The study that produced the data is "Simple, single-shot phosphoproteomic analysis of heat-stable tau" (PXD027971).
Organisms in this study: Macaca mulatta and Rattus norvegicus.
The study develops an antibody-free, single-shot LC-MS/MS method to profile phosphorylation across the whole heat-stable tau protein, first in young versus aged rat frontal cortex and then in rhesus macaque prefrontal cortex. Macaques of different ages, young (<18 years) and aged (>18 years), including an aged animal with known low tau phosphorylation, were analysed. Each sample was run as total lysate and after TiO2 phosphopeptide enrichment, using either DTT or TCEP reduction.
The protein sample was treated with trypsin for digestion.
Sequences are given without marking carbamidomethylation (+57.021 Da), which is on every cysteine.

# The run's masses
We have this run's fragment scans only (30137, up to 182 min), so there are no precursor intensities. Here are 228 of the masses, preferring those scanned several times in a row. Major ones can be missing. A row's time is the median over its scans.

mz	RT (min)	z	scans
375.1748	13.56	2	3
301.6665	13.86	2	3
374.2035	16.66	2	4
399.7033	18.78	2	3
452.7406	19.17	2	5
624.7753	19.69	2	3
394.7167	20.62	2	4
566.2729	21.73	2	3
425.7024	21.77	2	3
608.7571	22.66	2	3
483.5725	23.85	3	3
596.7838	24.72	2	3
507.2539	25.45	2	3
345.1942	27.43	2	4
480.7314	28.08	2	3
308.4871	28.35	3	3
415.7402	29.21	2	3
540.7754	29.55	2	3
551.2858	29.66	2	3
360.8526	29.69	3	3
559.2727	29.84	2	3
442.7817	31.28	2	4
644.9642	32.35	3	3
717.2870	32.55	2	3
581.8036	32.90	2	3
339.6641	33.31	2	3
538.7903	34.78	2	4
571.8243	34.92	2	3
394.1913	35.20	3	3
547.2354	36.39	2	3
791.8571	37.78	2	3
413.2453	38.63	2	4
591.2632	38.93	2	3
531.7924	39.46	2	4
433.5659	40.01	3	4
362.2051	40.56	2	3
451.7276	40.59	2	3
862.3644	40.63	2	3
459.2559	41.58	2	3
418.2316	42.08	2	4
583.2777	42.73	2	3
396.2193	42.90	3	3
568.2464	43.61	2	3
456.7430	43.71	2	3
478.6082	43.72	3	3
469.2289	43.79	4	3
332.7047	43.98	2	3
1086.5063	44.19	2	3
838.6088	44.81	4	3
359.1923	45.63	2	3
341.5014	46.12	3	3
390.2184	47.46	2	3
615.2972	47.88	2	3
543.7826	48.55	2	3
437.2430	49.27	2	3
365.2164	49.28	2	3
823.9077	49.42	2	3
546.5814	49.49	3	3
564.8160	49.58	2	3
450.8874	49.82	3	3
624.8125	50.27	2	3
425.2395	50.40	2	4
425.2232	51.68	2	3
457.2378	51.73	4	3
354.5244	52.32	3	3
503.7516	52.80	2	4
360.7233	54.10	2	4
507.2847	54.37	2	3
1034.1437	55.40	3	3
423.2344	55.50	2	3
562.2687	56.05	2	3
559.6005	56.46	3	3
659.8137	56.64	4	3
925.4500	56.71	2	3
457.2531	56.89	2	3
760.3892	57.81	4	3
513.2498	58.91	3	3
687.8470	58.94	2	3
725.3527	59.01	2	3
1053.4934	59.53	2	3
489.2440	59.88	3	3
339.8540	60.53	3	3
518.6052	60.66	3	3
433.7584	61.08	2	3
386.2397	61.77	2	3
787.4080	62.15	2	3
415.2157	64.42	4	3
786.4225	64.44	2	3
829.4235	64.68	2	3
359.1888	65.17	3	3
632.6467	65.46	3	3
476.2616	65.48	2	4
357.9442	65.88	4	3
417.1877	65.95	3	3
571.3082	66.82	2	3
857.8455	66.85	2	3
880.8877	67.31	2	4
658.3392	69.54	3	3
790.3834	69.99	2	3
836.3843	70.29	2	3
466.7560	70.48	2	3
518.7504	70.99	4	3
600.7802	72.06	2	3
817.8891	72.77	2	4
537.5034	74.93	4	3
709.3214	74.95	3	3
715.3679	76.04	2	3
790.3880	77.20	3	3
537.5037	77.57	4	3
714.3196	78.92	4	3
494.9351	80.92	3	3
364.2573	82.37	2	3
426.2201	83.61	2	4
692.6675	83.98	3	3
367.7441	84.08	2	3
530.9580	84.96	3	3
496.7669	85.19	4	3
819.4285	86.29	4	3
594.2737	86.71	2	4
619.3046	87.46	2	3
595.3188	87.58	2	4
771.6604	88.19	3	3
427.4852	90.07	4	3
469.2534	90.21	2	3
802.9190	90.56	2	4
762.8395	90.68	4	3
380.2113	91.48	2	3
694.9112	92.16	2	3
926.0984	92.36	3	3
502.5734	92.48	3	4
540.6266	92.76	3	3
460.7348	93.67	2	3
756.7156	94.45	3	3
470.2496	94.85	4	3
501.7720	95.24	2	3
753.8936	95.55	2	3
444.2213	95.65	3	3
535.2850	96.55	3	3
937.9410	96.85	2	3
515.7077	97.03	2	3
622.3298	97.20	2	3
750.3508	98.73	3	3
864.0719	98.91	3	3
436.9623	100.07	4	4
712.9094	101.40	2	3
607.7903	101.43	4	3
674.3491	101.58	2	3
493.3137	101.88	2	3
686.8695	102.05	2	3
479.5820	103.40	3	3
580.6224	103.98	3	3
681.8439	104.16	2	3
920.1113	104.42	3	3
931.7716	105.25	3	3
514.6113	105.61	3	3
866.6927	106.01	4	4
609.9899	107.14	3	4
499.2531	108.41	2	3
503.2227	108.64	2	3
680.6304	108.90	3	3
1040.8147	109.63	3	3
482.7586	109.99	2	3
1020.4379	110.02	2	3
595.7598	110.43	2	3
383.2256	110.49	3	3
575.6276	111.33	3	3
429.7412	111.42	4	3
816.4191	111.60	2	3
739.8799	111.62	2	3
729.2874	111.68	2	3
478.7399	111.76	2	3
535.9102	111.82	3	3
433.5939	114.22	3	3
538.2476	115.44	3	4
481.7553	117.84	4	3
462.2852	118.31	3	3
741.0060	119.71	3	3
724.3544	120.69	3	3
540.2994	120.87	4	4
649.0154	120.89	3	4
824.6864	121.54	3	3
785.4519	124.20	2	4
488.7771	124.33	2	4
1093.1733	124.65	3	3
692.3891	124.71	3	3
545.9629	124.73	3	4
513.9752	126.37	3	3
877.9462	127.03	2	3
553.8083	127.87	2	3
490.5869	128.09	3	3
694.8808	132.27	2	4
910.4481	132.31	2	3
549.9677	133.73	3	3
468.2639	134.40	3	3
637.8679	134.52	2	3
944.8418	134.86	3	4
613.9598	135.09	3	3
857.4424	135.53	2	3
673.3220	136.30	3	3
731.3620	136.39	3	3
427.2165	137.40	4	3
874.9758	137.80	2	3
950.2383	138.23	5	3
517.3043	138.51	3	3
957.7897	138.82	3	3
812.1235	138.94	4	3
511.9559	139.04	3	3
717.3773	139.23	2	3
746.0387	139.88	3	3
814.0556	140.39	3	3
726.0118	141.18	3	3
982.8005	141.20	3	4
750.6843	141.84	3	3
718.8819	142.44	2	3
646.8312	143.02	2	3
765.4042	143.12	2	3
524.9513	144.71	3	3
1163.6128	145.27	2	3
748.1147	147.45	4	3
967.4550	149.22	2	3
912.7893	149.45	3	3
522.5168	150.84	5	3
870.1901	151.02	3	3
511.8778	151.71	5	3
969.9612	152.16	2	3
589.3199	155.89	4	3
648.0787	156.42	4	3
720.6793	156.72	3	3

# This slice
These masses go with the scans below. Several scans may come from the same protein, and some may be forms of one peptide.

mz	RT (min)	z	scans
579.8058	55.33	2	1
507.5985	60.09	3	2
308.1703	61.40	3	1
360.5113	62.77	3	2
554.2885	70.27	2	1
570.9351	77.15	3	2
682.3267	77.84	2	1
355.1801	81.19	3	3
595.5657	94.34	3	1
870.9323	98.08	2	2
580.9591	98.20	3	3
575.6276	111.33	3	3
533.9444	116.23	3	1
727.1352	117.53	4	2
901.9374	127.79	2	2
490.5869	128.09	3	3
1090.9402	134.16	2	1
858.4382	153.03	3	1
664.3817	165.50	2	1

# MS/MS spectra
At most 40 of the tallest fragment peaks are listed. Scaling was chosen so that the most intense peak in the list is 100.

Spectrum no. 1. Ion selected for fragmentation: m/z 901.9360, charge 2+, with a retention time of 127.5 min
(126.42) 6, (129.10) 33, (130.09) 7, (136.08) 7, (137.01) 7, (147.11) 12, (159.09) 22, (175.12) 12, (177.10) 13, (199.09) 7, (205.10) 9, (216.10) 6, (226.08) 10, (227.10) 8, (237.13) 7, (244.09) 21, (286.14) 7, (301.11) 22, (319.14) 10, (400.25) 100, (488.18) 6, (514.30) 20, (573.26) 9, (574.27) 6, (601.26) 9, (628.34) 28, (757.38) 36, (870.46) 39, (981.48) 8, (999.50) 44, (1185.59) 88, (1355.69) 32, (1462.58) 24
Best hit: GFNEGLWEIENNPGVK
Confidence: high, 99%
Alternatives: nothing close
Source protein: HDGF like 3 (HDGFL3, F7EE47)
Peak assignments: 129.10 is y1-H2O | 130.09 is y1-NH3 | 147.11 is y1 | 159.09 is imm W | 177.10 is a2 | 205.10 is b2 | 216.10 is internal-NE-CO | 226.08 is internal-NE-H2O | 244.09 is internal-NE | 301.11 is internal-NEG | 319.14 is b3 | 400.25 is y4 | 488.18 is b5-NH3 | 514.30 is y5 | 601.26 is b6-NH3 | 628.34 is y6 | 757.38 is y7 | 870.46 is y8 | 999.50 is y9 | 1185.59 is y10 | 1355.69 is y12

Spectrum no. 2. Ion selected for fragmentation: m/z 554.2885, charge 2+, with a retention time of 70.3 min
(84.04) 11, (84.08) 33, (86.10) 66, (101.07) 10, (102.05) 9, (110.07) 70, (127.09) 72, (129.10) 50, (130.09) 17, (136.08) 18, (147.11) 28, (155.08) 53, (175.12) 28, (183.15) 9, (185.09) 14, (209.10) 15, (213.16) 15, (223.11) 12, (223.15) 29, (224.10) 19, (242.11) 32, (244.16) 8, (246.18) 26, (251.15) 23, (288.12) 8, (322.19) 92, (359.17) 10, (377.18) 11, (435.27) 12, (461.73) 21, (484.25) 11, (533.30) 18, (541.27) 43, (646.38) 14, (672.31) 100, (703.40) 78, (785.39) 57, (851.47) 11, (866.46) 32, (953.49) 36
Best hit: GPSYGLSAEVK
Confidence: high, 99%
Alternatives: nothing close
Source protein: Calponin (EGK_00990, A0A8J8XMB6)
Peak assignments: 84.04 is imm E-H2O | 84.08 is imm K-NH3 | 86.10 is imm L/I | 102.05 is imm E | 127.09 is a2 | 129.10 is y1-H2O | 130.09 is y1-NH3 | 136.08 is imm Y | 147.11 is y1 | 155.08 is b2 | 185.09 is internal-PS | 224.10 is b3-H2O | 242.11 is b3 | 246.18 is y2 | 288.12 is internal-SAE | 533.30 is y5 | 646.38 is y6 | 703.40 is y7 | 866.46 is y8 | 953.49 is y9

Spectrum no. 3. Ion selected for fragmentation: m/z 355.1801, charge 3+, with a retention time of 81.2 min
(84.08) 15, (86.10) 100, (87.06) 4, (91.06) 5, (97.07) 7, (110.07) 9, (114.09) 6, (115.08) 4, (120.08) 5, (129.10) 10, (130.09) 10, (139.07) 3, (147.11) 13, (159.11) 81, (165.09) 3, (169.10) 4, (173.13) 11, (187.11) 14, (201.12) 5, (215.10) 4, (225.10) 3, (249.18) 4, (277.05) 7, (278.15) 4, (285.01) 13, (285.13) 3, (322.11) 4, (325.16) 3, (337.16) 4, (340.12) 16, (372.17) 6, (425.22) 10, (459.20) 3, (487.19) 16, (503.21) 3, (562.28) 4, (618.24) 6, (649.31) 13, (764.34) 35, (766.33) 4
Best hit: LSVDSHFMK
Confidence: high, 99%
Alternatives: nothing close
Source protein: Acyl carrier protein (EGK_12602, G7NQ15)
Peak assignments: 84.08 is imm K-NH3 | 86.10 is imm L/I | 110.07 is imm H | 120.08 is imm F | 129.10 is y1-H2O | 130.09 is y1-NH3 | 147.11 is y1 | 159.11 is internal-SV-CO | 169.10 is internal-SV-H2O | 173.13 is a2 | 187.11 is internal-SV | 201.12 is b2 | 215.10 is internal-VD | 225.10 is internal-SH | 278.15 is y2 | 285.13 is internal-HF | 322.11 is internal-DSH-H2O | 325.16 is y5++ | 340.12 is internal-DSH | 372.17 is internal-SHF | 425.22 is y3 | 487.19 is internal-DSHF | 503.21 is internal-SHFM | 562.28 is y4 | 649.31 is y5 | 764.34 is y6

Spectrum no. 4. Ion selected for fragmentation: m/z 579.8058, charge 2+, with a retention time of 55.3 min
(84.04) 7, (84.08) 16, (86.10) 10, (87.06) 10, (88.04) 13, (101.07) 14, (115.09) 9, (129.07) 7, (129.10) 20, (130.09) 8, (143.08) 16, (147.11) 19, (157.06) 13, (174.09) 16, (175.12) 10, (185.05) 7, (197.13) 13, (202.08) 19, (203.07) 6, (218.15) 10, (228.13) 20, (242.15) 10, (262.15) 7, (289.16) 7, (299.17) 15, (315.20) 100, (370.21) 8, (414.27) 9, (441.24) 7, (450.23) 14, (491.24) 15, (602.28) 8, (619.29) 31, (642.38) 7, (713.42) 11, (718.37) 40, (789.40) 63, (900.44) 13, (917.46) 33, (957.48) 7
Best hit: AAVQAVQAMNR
Confidence: high, 99%
Alternatives: nothing close
Source protein: Guanylate kinase (GUK1, F7GHZ2)
Peak assignments: 84.04 is imm Q-NH3 | 87.06 is imm N | 101.07 is imm Q | 115.09 is a2 | 143.08 is b2 | 175.12 is y1 | 228.13 is internal-VQ | 242.15 is b3 | 289.16 is y2 | 299.17 is internal-AVQ | 370.21 is b4 | 441.24 is b5 | 491.24 is y4 | 619.29 is y5 | 718.37 is y6 | 789.40 is y7 | 900.44 is y8-NH3 | 917.46 is y8
Likely also present: NSDEADLVPAK, 2+, precursor 579.79. Ions: 147.11 is y1 | 202.08 is b2 | 218.15 is y2 | 315.20 is y3 | 414.27 is y4 | 642.38 is y6 | 713.42 is y7 | 957.48 is y9

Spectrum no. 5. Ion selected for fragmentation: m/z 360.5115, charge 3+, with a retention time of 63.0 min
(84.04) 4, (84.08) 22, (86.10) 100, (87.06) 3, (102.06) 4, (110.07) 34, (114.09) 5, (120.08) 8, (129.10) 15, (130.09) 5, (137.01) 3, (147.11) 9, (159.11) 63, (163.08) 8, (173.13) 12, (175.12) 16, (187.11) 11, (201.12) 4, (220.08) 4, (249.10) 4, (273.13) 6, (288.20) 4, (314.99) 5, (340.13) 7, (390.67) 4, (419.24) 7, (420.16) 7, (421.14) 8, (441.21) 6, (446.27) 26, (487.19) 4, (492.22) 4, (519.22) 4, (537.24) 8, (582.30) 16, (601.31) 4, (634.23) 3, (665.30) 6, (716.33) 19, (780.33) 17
Against scan 3, this peptide measures about 15.99 Da heavier. Recurring here: scan 3's b2 and y1. Shifted by that mass: that scan's y3 to 441.21, y5 to 665.30, y6 to 780.33.
Best hit: LSVDSHFM(+15.99)K
Confidence: high, 99%
Alternatives: nothing close
Source protein: Acyl carrier protein (EGK_12602, G7NQ15)
Peak assignments: 84.08 is imm K-NH3 | 86.10 is imm L/I | 110.07 is imm H | 120.08 is imm F | 129.10 is y1-H2O | 130.09 is y1-NH3 | 147.11 is y1 | 159.11 is internal-SV-CO | 173.13 is a2 | 187.11 is internal-SV | 201.12 is b2 | 340.13 is internal-DSH | 390.67 is y6++ | 441.21 is y3 | 487.19 is internal-DSHF | 601.31 is y5-CH4SO | 665.30 is y5 | 716.33 is y6-CH4SO | 780.33 is y6

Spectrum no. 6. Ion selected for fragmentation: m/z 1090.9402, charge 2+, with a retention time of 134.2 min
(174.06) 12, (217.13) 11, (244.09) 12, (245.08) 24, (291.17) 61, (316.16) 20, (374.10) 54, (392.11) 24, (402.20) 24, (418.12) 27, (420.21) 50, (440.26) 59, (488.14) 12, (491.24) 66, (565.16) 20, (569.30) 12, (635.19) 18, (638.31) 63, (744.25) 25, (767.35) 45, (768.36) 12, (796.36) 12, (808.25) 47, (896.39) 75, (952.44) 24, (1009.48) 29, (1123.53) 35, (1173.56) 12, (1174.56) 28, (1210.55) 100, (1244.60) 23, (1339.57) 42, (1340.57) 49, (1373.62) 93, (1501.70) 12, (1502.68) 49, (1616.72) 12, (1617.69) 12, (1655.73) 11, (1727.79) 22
Best hit: (+42.01)-MEDM(+15.99)NEYSNIEEFAEGSK
Confidence: high, 99%
Alternatives: nothing close
Source protein: Heterogeneous nuclear ribonucleoprotein D-like (HNRNPDL, H9ESS0)
Peak assignments: 174.06 is b1 | 244.09 is internal-NE | 245.08 is internal-ED | 291.17 is y3 | 374.10 is internal-EDM(+15.99)-H2O | 392.11 is internal-EDM(+15.99) | 402.20 is y4-H2O | 418.12 is b3 | 420.21 is y4 | 491.24 is y5 | 565.16 is b4 | 638.31 is y6 | 744.25 is b6-CH4SO | 767.35 is y7 | 808.25 is b6 | 896.39 is y8 | 1009.48 is y9 | 1123.53 is y10 | 1210.55 is y11 | 1373.62 is y12 | 1502.68 is y13 | 1616.72 is y14

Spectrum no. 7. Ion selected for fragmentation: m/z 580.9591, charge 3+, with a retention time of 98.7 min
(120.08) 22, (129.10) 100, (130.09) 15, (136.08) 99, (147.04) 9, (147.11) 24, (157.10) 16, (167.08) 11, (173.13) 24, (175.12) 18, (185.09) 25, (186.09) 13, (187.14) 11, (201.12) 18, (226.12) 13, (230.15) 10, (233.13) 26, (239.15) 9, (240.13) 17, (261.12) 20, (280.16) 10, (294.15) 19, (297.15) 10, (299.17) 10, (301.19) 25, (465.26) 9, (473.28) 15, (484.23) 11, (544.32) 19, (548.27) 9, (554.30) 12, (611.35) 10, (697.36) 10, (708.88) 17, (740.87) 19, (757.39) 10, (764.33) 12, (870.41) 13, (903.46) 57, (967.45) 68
Best hit: YPSLGQKPGGSDFLM(+15.99)K
Confidence: fairly high, 90%
Alternatives: nothing close
Source protein: Alpha-endosulfine (ENSA, A0A1D5QWW1)
Peak assignments: 120.08 is imm F | 129.10 is y1-H2O | 130.09 is y1-NH3 | 136.08 is imm Y | 147.11 is y1 | 157.10 is internal-PS-CO | 167.08 is internal-PS-H2O | 173.13 is internal-SL-CO | 185.09 is internal-PS | 186.09 is internal-GQ | 201.12 is internal-SL | 230.15 is y2-CH4SO | 233.13 is a2 | 261.12 is b2 | 294.15 is y2 | 299.17 is internal-LGQ | 484.23 is y9++ | 554.30 is y4 | 611.35 is internal-PSLGQK | 697.36 is y13++ | 708.88 is y14-CH4SO++ | 740.87 is y14++ | 903.46 is y9-CH4SO | 967.45 is y9

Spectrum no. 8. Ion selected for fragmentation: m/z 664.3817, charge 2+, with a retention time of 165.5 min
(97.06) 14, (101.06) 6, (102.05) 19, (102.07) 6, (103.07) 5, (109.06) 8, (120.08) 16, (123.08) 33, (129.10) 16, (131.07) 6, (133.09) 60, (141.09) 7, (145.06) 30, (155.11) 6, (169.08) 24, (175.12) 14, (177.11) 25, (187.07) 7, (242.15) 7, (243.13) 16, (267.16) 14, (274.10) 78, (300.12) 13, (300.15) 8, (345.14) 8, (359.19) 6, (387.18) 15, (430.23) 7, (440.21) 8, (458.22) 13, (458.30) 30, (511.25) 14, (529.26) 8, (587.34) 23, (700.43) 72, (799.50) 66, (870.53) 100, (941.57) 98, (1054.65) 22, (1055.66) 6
Best hit: SGELAAVIEGLLR
Confidence: high, 99%
Alternatives: nothing close
Source protein: Intercellular adhesion molecule 5 (ICAM5, F6TPB6)
Peak assignments: 102.05 is imm E | 145.06 is b2 | 175.12 is y1 | 187.07 is internal-GE | 242.15 is internal-AAV | 243.13 is internal-EL | 274.10 is b3 | 300.15 is internal-GEL | 359.19 is a4 | 387.18 is b4 | 430.23 is a5 | 440.21 is b5-H2O | 458.22 is b5 | 458.30 is y4 | 511.25 is b6-H2O | 529.26 is b6 | 587.34 is y5 | 700.43 is y6 | 799.50 is y7 | 870.53 is y8 | 941.57 is y9 | 1054.65 is y10

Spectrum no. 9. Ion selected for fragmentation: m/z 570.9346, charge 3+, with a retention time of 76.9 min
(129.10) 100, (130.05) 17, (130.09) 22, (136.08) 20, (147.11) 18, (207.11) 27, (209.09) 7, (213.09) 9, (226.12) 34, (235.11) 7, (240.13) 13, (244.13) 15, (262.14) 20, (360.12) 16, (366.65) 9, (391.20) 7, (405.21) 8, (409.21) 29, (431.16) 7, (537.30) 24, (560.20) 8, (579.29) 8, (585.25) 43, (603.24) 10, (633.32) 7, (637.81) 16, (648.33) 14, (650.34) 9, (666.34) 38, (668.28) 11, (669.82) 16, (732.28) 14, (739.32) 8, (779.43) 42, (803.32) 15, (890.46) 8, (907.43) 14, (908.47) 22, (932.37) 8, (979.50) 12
Best hit: (+42.01)-SDKPDM(+15.99)AEIEKFDK
Confidence: high, 99%
Alternatives: nothing close
Source protein: Thymosin beta-4 (Tmsb4x, P62329, Rattus norvegicus)
Peak assignments: 129.10 is y1-H2O | 130.05 is b1 | 130.09 is y1-NH3 | 147.11 is y1 | 213.09 is internal-PD | 244.13 is y2-H2O | 262.14 is y2 | 360.12 is internal-PDM(+15.99) | 366.65 is b6++ | 391.20 is y3-H2O | 405.21 is internal-EKF | 409.21 is y3 | 431.16 is internal-PDM(+15.99)A | 537.30 is y4 | 560.20 is internal-PDM(+15.99)AE | 585.25 is b5 | 637.81 is y11-CH4SO++ | 648.33 is y5-H2O | 666.34 is y5 | 669.82 is y11++ | 732.28 is b6 | 739.32 is b7-CH4SO | 779.43 is y6 | 803.32 is b7 | 890.46 is y7-H2O | 908.47 is y7 | 932.37 is b8 | 979.50 is y8

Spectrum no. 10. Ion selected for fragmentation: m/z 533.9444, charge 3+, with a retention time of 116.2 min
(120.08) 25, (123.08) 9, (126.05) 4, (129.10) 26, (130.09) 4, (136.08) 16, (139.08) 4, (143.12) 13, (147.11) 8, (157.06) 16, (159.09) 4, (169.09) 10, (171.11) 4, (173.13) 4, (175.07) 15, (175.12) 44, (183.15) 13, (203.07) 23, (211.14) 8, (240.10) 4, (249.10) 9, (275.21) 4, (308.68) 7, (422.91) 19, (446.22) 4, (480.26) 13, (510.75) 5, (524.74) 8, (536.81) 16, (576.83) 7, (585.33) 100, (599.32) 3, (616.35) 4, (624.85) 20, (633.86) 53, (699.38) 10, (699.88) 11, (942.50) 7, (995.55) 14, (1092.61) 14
Best hit: SDMPPLTLEGIRDR
Confidence: high, 99%
Alternatives: nothing close
Source protein: Acyl carrier protein (EGK_12602, G7NQ15)
Peak assignments: 143.12 is internal-GI-CO | 171.11 is internal-GI | 175.07 is a2 | 175.12 is y1 | 183.15 is internal-PL-CO | 203.07 is b2 | 211.14 is internal-PL | 308.68 is y5++ | 422.91 is y11+++ | 480.26 is y8++ | 536.81 is y9++ | 585.33 is y10++ | 599.32 is y5-NH3 | 616.35 is y5 | 624.85 is y11-H2O++ | 633.86 is y11++ | 699.38 is y12++ | 699.88 is y12++ iso1 | 942.50 is y8-NH3

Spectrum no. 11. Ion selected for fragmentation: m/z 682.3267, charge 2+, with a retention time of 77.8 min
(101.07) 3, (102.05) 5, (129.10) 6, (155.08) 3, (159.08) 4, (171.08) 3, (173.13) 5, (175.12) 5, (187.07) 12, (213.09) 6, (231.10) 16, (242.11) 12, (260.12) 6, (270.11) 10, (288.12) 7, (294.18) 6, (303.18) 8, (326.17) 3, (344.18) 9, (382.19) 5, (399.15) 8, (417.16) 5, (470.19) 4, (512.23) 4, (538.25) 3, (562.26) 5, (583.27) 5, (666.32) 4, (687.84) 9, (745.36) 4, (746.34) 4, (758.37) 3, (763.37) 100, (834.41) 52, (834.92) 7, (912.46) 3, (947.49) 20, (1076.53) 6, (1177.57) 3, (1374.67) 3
Best hit: GETELAPSFEQR
Confidence: high, 99%
Alternatives: nothing close
Source protein: Capping protein, Arp2/3 and myosin-I linker protein 2 (CARMIL2, A0A1D5QSG7)
Peak assignments: 101.07 is imm Q | 102.05 is imm E | 159.08 is a2 | 175.12 is y1 | 187.07 is b2 | 213.09 is internal-ET-H2O | 231.10 is internal-ET | 260.12 is a3 | 270.11 is b3-H2O | 288.12 is b3 | 303.18 is y2 | 326.17 is internal-TEL-H2O | 344.18 is internal-TEL | 382.19 is y6++ | 399.15 is b4-H2O | 417.16 is b4 | 512.23 is b5-H2O | 562.26 is y4-NH3 | 583.27 is b6-H2O | 666.32 is y5 | 745.36 is y6-H2O | 746.34 is y6-NH3 | 763.37 is y6 | 834.41 is y7 | 947.49 is y8 | 1076.53 is y9 | 1177.57 is y10

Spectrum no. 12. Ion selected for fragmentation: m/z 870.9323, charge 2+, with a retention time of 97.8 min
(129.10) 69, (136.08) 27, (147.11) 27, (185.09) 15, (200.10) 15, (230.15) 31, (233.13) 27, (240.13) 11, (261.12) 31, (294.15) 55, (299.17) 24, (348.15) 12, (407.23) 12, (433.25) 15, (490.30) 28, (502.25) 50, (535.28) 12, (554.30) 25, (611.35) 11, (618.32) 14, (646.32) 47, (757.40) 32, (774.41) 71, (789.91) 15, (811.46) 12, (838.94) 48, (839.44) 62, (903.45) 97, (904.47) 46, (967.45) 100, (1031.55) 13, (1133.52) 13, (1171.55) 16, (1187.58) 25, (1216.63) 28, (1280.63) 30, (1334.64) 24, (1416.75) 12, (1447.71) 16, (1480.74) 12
The same neutral mass as scan 7, at another charge. The peaks in common include that scan's b2, y1, y2, y4 and y9.
Best hit: YPSLGQKPGGSDFLM(+15.99)K
Confidence: high, 99%
Alternatives: nothing close
Source protein: Alpha-endosulfine (ENSA, A0A1D5QWW1)
Peak assignments: 129.10 is y1-H2O | 136.08 is imm Y | 147.11 is y1 | 185.09 is internal-PS | 230.15 is y2-CH4SO | 233.13 is a2 | 261.12 is b2 | 294.15 is y2 | 299.17 is internal-LGQ | 348.15 is b3 | 407.23 is y3 | 490.30 is y4-CH4SO | 554.30 is y4 | 611.35 is internal-PSLGQK | 618.32 is a6 | 646.32 is b6 | 757.40 is b7-NH3 | 774.41 is b7 | 838.94 is precursor-CH4SO++ | 839.44 is precursor-CH4SO++ iso1 | 903.45 is y9-CH4SO | 967.45 is y9 | 1031.55 is y10-CH4SO | 1187.58 is b12 | 1216.63 is y12-CH4SO | 1280.63 is y12 | 1334.64 is b13 | 1416.75 is y14-CH4SO | 1447.71 is b14 | 1480.74 is y14

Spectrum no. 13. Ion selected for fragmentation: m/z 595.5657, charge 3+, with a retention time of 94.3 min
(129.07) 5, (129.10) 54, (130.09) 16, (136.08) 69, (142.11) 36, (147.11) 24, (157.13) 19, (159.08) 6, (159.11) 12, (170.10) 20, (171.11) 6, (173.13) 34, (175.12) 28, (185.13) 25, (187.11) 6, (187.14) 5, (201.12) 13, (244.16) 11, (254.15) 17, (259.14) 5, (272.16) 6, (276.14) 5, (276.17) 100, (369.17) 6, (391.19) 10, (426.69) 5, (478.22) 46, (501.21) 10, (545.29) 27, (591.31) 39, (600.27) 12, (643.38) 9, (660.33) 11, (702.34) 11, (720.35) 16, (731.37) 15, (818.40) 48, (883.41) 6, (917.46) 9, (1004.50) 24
Best hit: unknown

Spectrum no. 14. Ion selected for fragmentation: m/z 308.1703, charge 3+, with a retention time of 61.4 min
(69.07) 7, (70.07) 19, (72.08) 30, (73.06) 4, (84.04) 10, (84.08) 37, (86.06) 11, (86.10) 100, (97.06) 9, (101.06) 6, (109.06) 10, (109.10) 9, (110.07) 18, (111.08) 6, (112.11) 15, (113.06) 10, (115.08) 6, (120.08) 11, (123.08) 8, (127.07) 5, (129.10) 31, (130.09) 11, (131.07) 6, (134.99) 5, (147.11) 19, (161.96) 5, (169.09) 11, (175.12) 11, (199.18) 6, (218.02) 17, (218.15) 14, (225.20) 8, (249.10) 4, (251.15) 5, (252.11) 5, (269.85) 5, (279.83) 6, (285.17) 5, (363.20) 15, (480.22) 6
Best hit: unknown

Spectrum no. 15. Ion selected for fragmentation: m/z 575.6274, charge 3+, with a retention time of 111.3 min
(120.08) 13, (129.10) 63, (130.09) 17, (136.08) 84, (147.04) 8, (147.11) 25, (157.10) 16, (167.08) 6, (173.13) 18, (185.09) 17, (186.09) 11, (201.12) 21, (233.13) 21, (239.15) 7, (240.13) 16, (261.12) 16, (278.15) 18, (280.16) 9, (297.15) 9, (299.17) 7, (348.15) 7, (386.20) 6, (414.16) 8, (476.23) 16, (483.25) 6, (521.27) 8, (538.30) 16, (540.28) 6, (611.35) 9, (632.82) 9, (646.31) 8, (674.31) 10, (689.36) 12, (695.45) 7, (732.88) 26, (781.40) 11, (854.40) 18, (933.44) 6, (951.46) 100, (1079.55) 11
Against scan 12, the neutral mass is about 15.99 Da lighter. Shared peaks include that scan's b2, b3, b6 and y1. Moved by the same mass: that scan's y2 to 278.15, y4 to 538.30, y9 to 951.46.
Best hit: YPSLGQKPGGSDFLMK
Confidence: high, 99%
Alternatives: nothing close
Source protein: Alpha-endosulfine (ENSA, A0A1D5QWW1)
Peak assignments: 120.08 is imm F | 129.10 is y1-H2O | 130.09 is y1-NH3 | 136.08 is imm Y | 147.11 is y1 | 157.10 is internal-PS-CO | 167.08 is internal-PS-H2O | 173.13 is internal-SL-CO | 185.09 is internal-PS | 186.09 is internal-GQ | 201.12 is internal-SL | 233.13 is a2 | 261.12 is b2 | 278.15 is y2 | 299.17 is internal-LGQ | 348.15 is b3 | 386.20 is internal-SLGQ | 414.16 is internal-PGGSD | 476.23 is y9++ | 483.25 is internal-PSLGQ | 521.27 is y15+++ | 538.30 is y4 | 540.28 is y10++ | 632.82 is y12++ | 646.31 is b6 | 689.36 is y13++ | 732.88 is y14++ | 781.40 is y15++ | 854.40 is y8 | 933.44 is y9-H2O | 951.46 is y9 | 1079.55 is y10

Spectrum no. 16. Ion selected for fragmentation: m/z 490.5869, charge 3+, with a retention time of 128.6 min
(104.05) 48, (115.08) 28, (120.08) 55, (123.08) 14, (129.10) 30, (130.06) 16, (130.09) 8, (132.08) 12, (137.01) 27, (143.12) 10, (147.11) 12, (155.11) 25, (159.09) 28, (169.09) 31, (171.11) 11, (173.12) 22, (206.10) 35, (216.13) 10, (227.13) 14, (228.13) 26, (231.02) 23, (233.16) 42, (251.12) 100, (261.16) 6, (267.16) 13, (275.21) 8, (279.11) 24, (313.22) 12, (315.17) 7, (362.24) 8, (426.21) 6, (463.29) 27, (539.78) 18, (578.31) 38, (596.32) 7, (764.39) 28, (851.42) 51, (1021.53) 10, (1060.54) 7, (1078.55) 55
Best hit: MFIGGLSWDTSKK
Confidence: high, 99%
Alternatives: nothing close
Source protein: Heterogeneous nuclear ribonucleoprotein D-like (HNRNPDL, H9ESS0)
Peak assignments: 104.05 is imm M | 120.08 is imm F | 129.10 is y1-H2O | 130.09 is y1-NH3 | 143.12 is internal-IG-CO | 147.11 is y1 | 159.09 is imm W | 171.11 is internal-IG | 216.13 is internal-SK | 228.13 is internal-IGG | 233.16 is internal-FI-CO | 251.12 is a2 | 261.16 is internal-FI | 275.21 is y2 | 279.11 is b2 | 315.17 is internal-GGLS | 362.24 is y3 | 426.21 is y7++ | 463.29 is y4 | 539.78 is y10++ | 578.31 is y5 | 596.32 is y11++ | 764.39 is y6 | 851.42 is y7 | 1021.53 is y9 | 1060.54 is y10-H2O | 1078.55 is y10

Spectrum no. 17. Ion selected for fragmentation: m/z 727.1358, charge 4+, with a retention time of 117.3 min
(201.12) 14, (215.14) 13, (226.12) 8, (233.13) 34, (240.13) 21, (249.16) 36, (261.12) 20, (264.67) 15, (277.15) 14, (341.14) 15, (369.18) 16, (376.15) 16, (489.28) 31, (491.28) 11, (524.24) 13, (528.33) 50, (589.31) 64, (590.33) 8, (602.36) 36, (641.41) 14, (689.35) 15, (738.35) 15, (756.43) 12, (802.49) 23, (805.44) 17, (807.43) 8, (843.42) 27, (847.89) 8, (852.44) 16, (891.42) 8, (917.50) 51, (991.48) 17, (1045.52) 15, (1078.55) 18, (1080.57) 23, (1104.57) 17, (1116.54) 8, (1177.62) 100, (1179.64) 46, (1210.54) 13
Best hit: (-17.03)-QLPSAGPDKNLVTGDHIPTPQDLPQRK
Confidence: fairly high, 90%
Alternatives: nothing close
Source protein: Alpha-endosulfine (ENSA, A0A1D5QWW1)
Peak assignments: 226.12 is internal-AGP | 264.67 is y4++ | 341.14 is internal-PQD | 491.28 is y8++ | 528.33 is y4 | 590.33 is y10++ | 641.41 is y5 | 756.43 is y6 | 991.48 is b10 | 1104.57 is b11 | 1179.64 is y10

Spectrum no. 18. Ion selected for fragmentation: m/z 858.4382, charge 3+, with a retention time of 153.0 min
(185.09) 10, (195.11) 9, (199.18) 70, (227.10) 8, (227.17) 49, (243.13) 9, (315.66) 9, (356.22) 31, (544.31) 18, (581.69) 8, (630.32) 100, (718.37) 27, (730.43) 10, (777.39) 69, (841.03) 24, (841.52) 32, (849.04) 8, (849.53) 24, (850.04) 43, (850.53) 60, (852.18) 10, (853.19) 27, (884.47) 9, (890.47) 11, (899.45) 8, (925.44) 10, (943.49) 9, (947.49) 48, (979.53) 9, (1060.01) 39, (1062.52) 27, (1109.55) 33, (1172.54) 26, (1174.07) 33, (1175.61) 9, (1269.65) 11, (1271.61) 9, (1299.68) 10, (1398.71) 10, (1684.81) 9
Best hit: LLEVGSERPVSCALDGLFPASEAR
Confidence: fairly high, 90%
Alternatives: nothing close
Source protein: Intercellular adhesion molecule 5 (ICAM5, F6TPB6)
Peak assignments: 199.18 is a2 | 227.17 is b2 | 243.13 is internal-LE | 315.66 is y6++ | 356.22 is b3 | 630.32 is y6 | 777.39 is y7 | 884.47 is b8 | 890.47 is y8 | 947.49 is y9 | 1060.01 is y20++ | 1062.52 is y10 | 1109.55 is y21++ | 1174.07 is y22++ | 1175.61 is y11 | 1398.71 is b13

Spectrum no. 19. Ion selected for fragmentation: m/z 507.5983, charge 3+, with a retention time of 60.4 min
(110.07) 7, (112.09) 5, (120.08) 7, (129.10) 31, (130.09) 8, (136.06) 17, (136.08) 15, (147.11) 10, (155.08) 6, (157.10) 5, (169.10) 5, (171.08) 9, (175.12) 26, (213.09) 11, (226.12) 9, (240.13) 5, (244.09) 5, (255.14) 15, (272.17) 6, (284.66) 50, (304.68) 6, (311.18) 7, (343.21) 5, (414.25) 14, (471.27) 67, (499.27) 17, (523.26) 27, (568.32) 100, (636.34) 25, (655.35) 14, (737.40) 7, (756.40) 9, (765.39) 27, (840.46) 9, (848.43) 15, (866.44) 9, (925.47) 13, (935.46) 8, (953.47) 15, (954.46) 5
Best hit: GPRPDLETSPGAAPR
Confidence: high, 99%
Alternatives: nothing close
Source protein: Capping protein, Arp2/3 and myosin-I linker protein 2 (CARMIL2, A0A1D5QSG7)
Peak assignments: 112.09 is imm R-NH3 | 155.08 is b2 | 169.10 is internal-AP | 175.12 is y1 | 213.09 is internal-PD | 226.12 is internal-PGA | 240.13 is internal-AAP | 255.14 is y2-NH3 | 272.17 is y2 | 284.66 is y6++ | 311.18 is b3 | 343.21 is y3 | 414.25 is y4 | 471.27 is y5 | 523.26 is b5 | 568.32 is y6 | 636.34 is b6 | 655.35 is y7 | 756.40 is y8 | 765.39 is b7 | 848.43 is b8-H2O | 866.44 is b8 | 925.47 is a9 | 935.46 is b9-H2O | 953.47 is b9

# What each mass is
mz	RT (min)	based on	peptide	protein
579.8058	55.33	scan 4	AAVQAVQAMNR	GUK1
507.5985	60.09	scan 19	GPRPDLETSPGAAPR	CARMIL2
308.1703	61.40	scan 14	no label	-
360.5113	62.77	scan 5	LSVDSHFM(+15.99)K	Acyl carrier protein (G7NQ15)
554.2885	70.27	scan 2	GPSYGLSAEVK	Calponin (A0A8J8XMB6)
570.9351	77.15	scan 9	(+42.01)-SDKPDM(+15.99)AEIEKFDK	Tmsb4x
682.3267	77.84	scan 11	GETELAPSFEQR	CARMIL2
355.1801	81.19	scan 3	LSVDSHFMK	Acyl carrier protein (G7NQ15)
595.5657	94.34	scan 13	no label	-
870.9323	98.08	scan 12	YPSLGQKPGGSDFLM(+15.99)K	ENSA
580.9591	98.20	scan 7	YPSLGQKPGGSDFLM(+15.99)K	ENSA
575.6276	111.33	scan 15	YPSLGQKPGGSDFLMK	ENSA
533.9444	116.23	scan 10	SDMPPLTLEGIRDR	Acyl carrier protein (G7NQ15)
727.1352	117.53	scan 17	(-17.03)-QLPSAGPDKNLVTGDHIPTPQDLPQRK	ENSA
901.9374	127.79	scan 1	GFNEGLWEIENNPGVK	HDGFL3
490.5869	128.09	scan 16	MFIGGLSWDTSKK	HNRNPDL
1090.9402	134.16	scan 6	(+42.01)-MEDM(+15.99)NEYSNIEEFAEGSK	HNRNPDL
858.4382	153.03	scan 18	LLEVGSERPVSCALDGLFPASEAR	ICAM5
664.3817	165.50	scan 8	SGELAAVIEGLLR	ICAM5

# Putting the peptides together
- Scans 3, 5 and 10: 2 peptides of Acyl carrier protein (EGK_12602, G7NQ15). These scans cover residues 69-82 and 98-106 of its 156 residues.
- Scans 6 and 16: 2 peptides of Heterogeneous nuclear ribonucleoprotein D-like (HNRNPDL, H9ESS0). These scans cover residues 120-137 and 150-162 of its 420 residues.
- Scans 7, 12, 15 and 17: 2 peptides of Alpha-endosulfine (ENSA, A0A1D5QWW1). These scans cover residues 41-56 and 81-107 of its 159 residues.
- Scans 8 and 18: 2 peptides of Intercellular adhesion molecule 5 (ICAM5, F6TPB6). These scans cover residues 238-261 and 529-541 of its 924 residues.
- Scans 11 and 19: 2 peptides of Capping protein, Arp2/3 and myosin-I linker protein 2 (CARMIL2, A0A1D5QSG7). These scans cover residues 1113-1127 and 1202-1213 of its 1436 residues.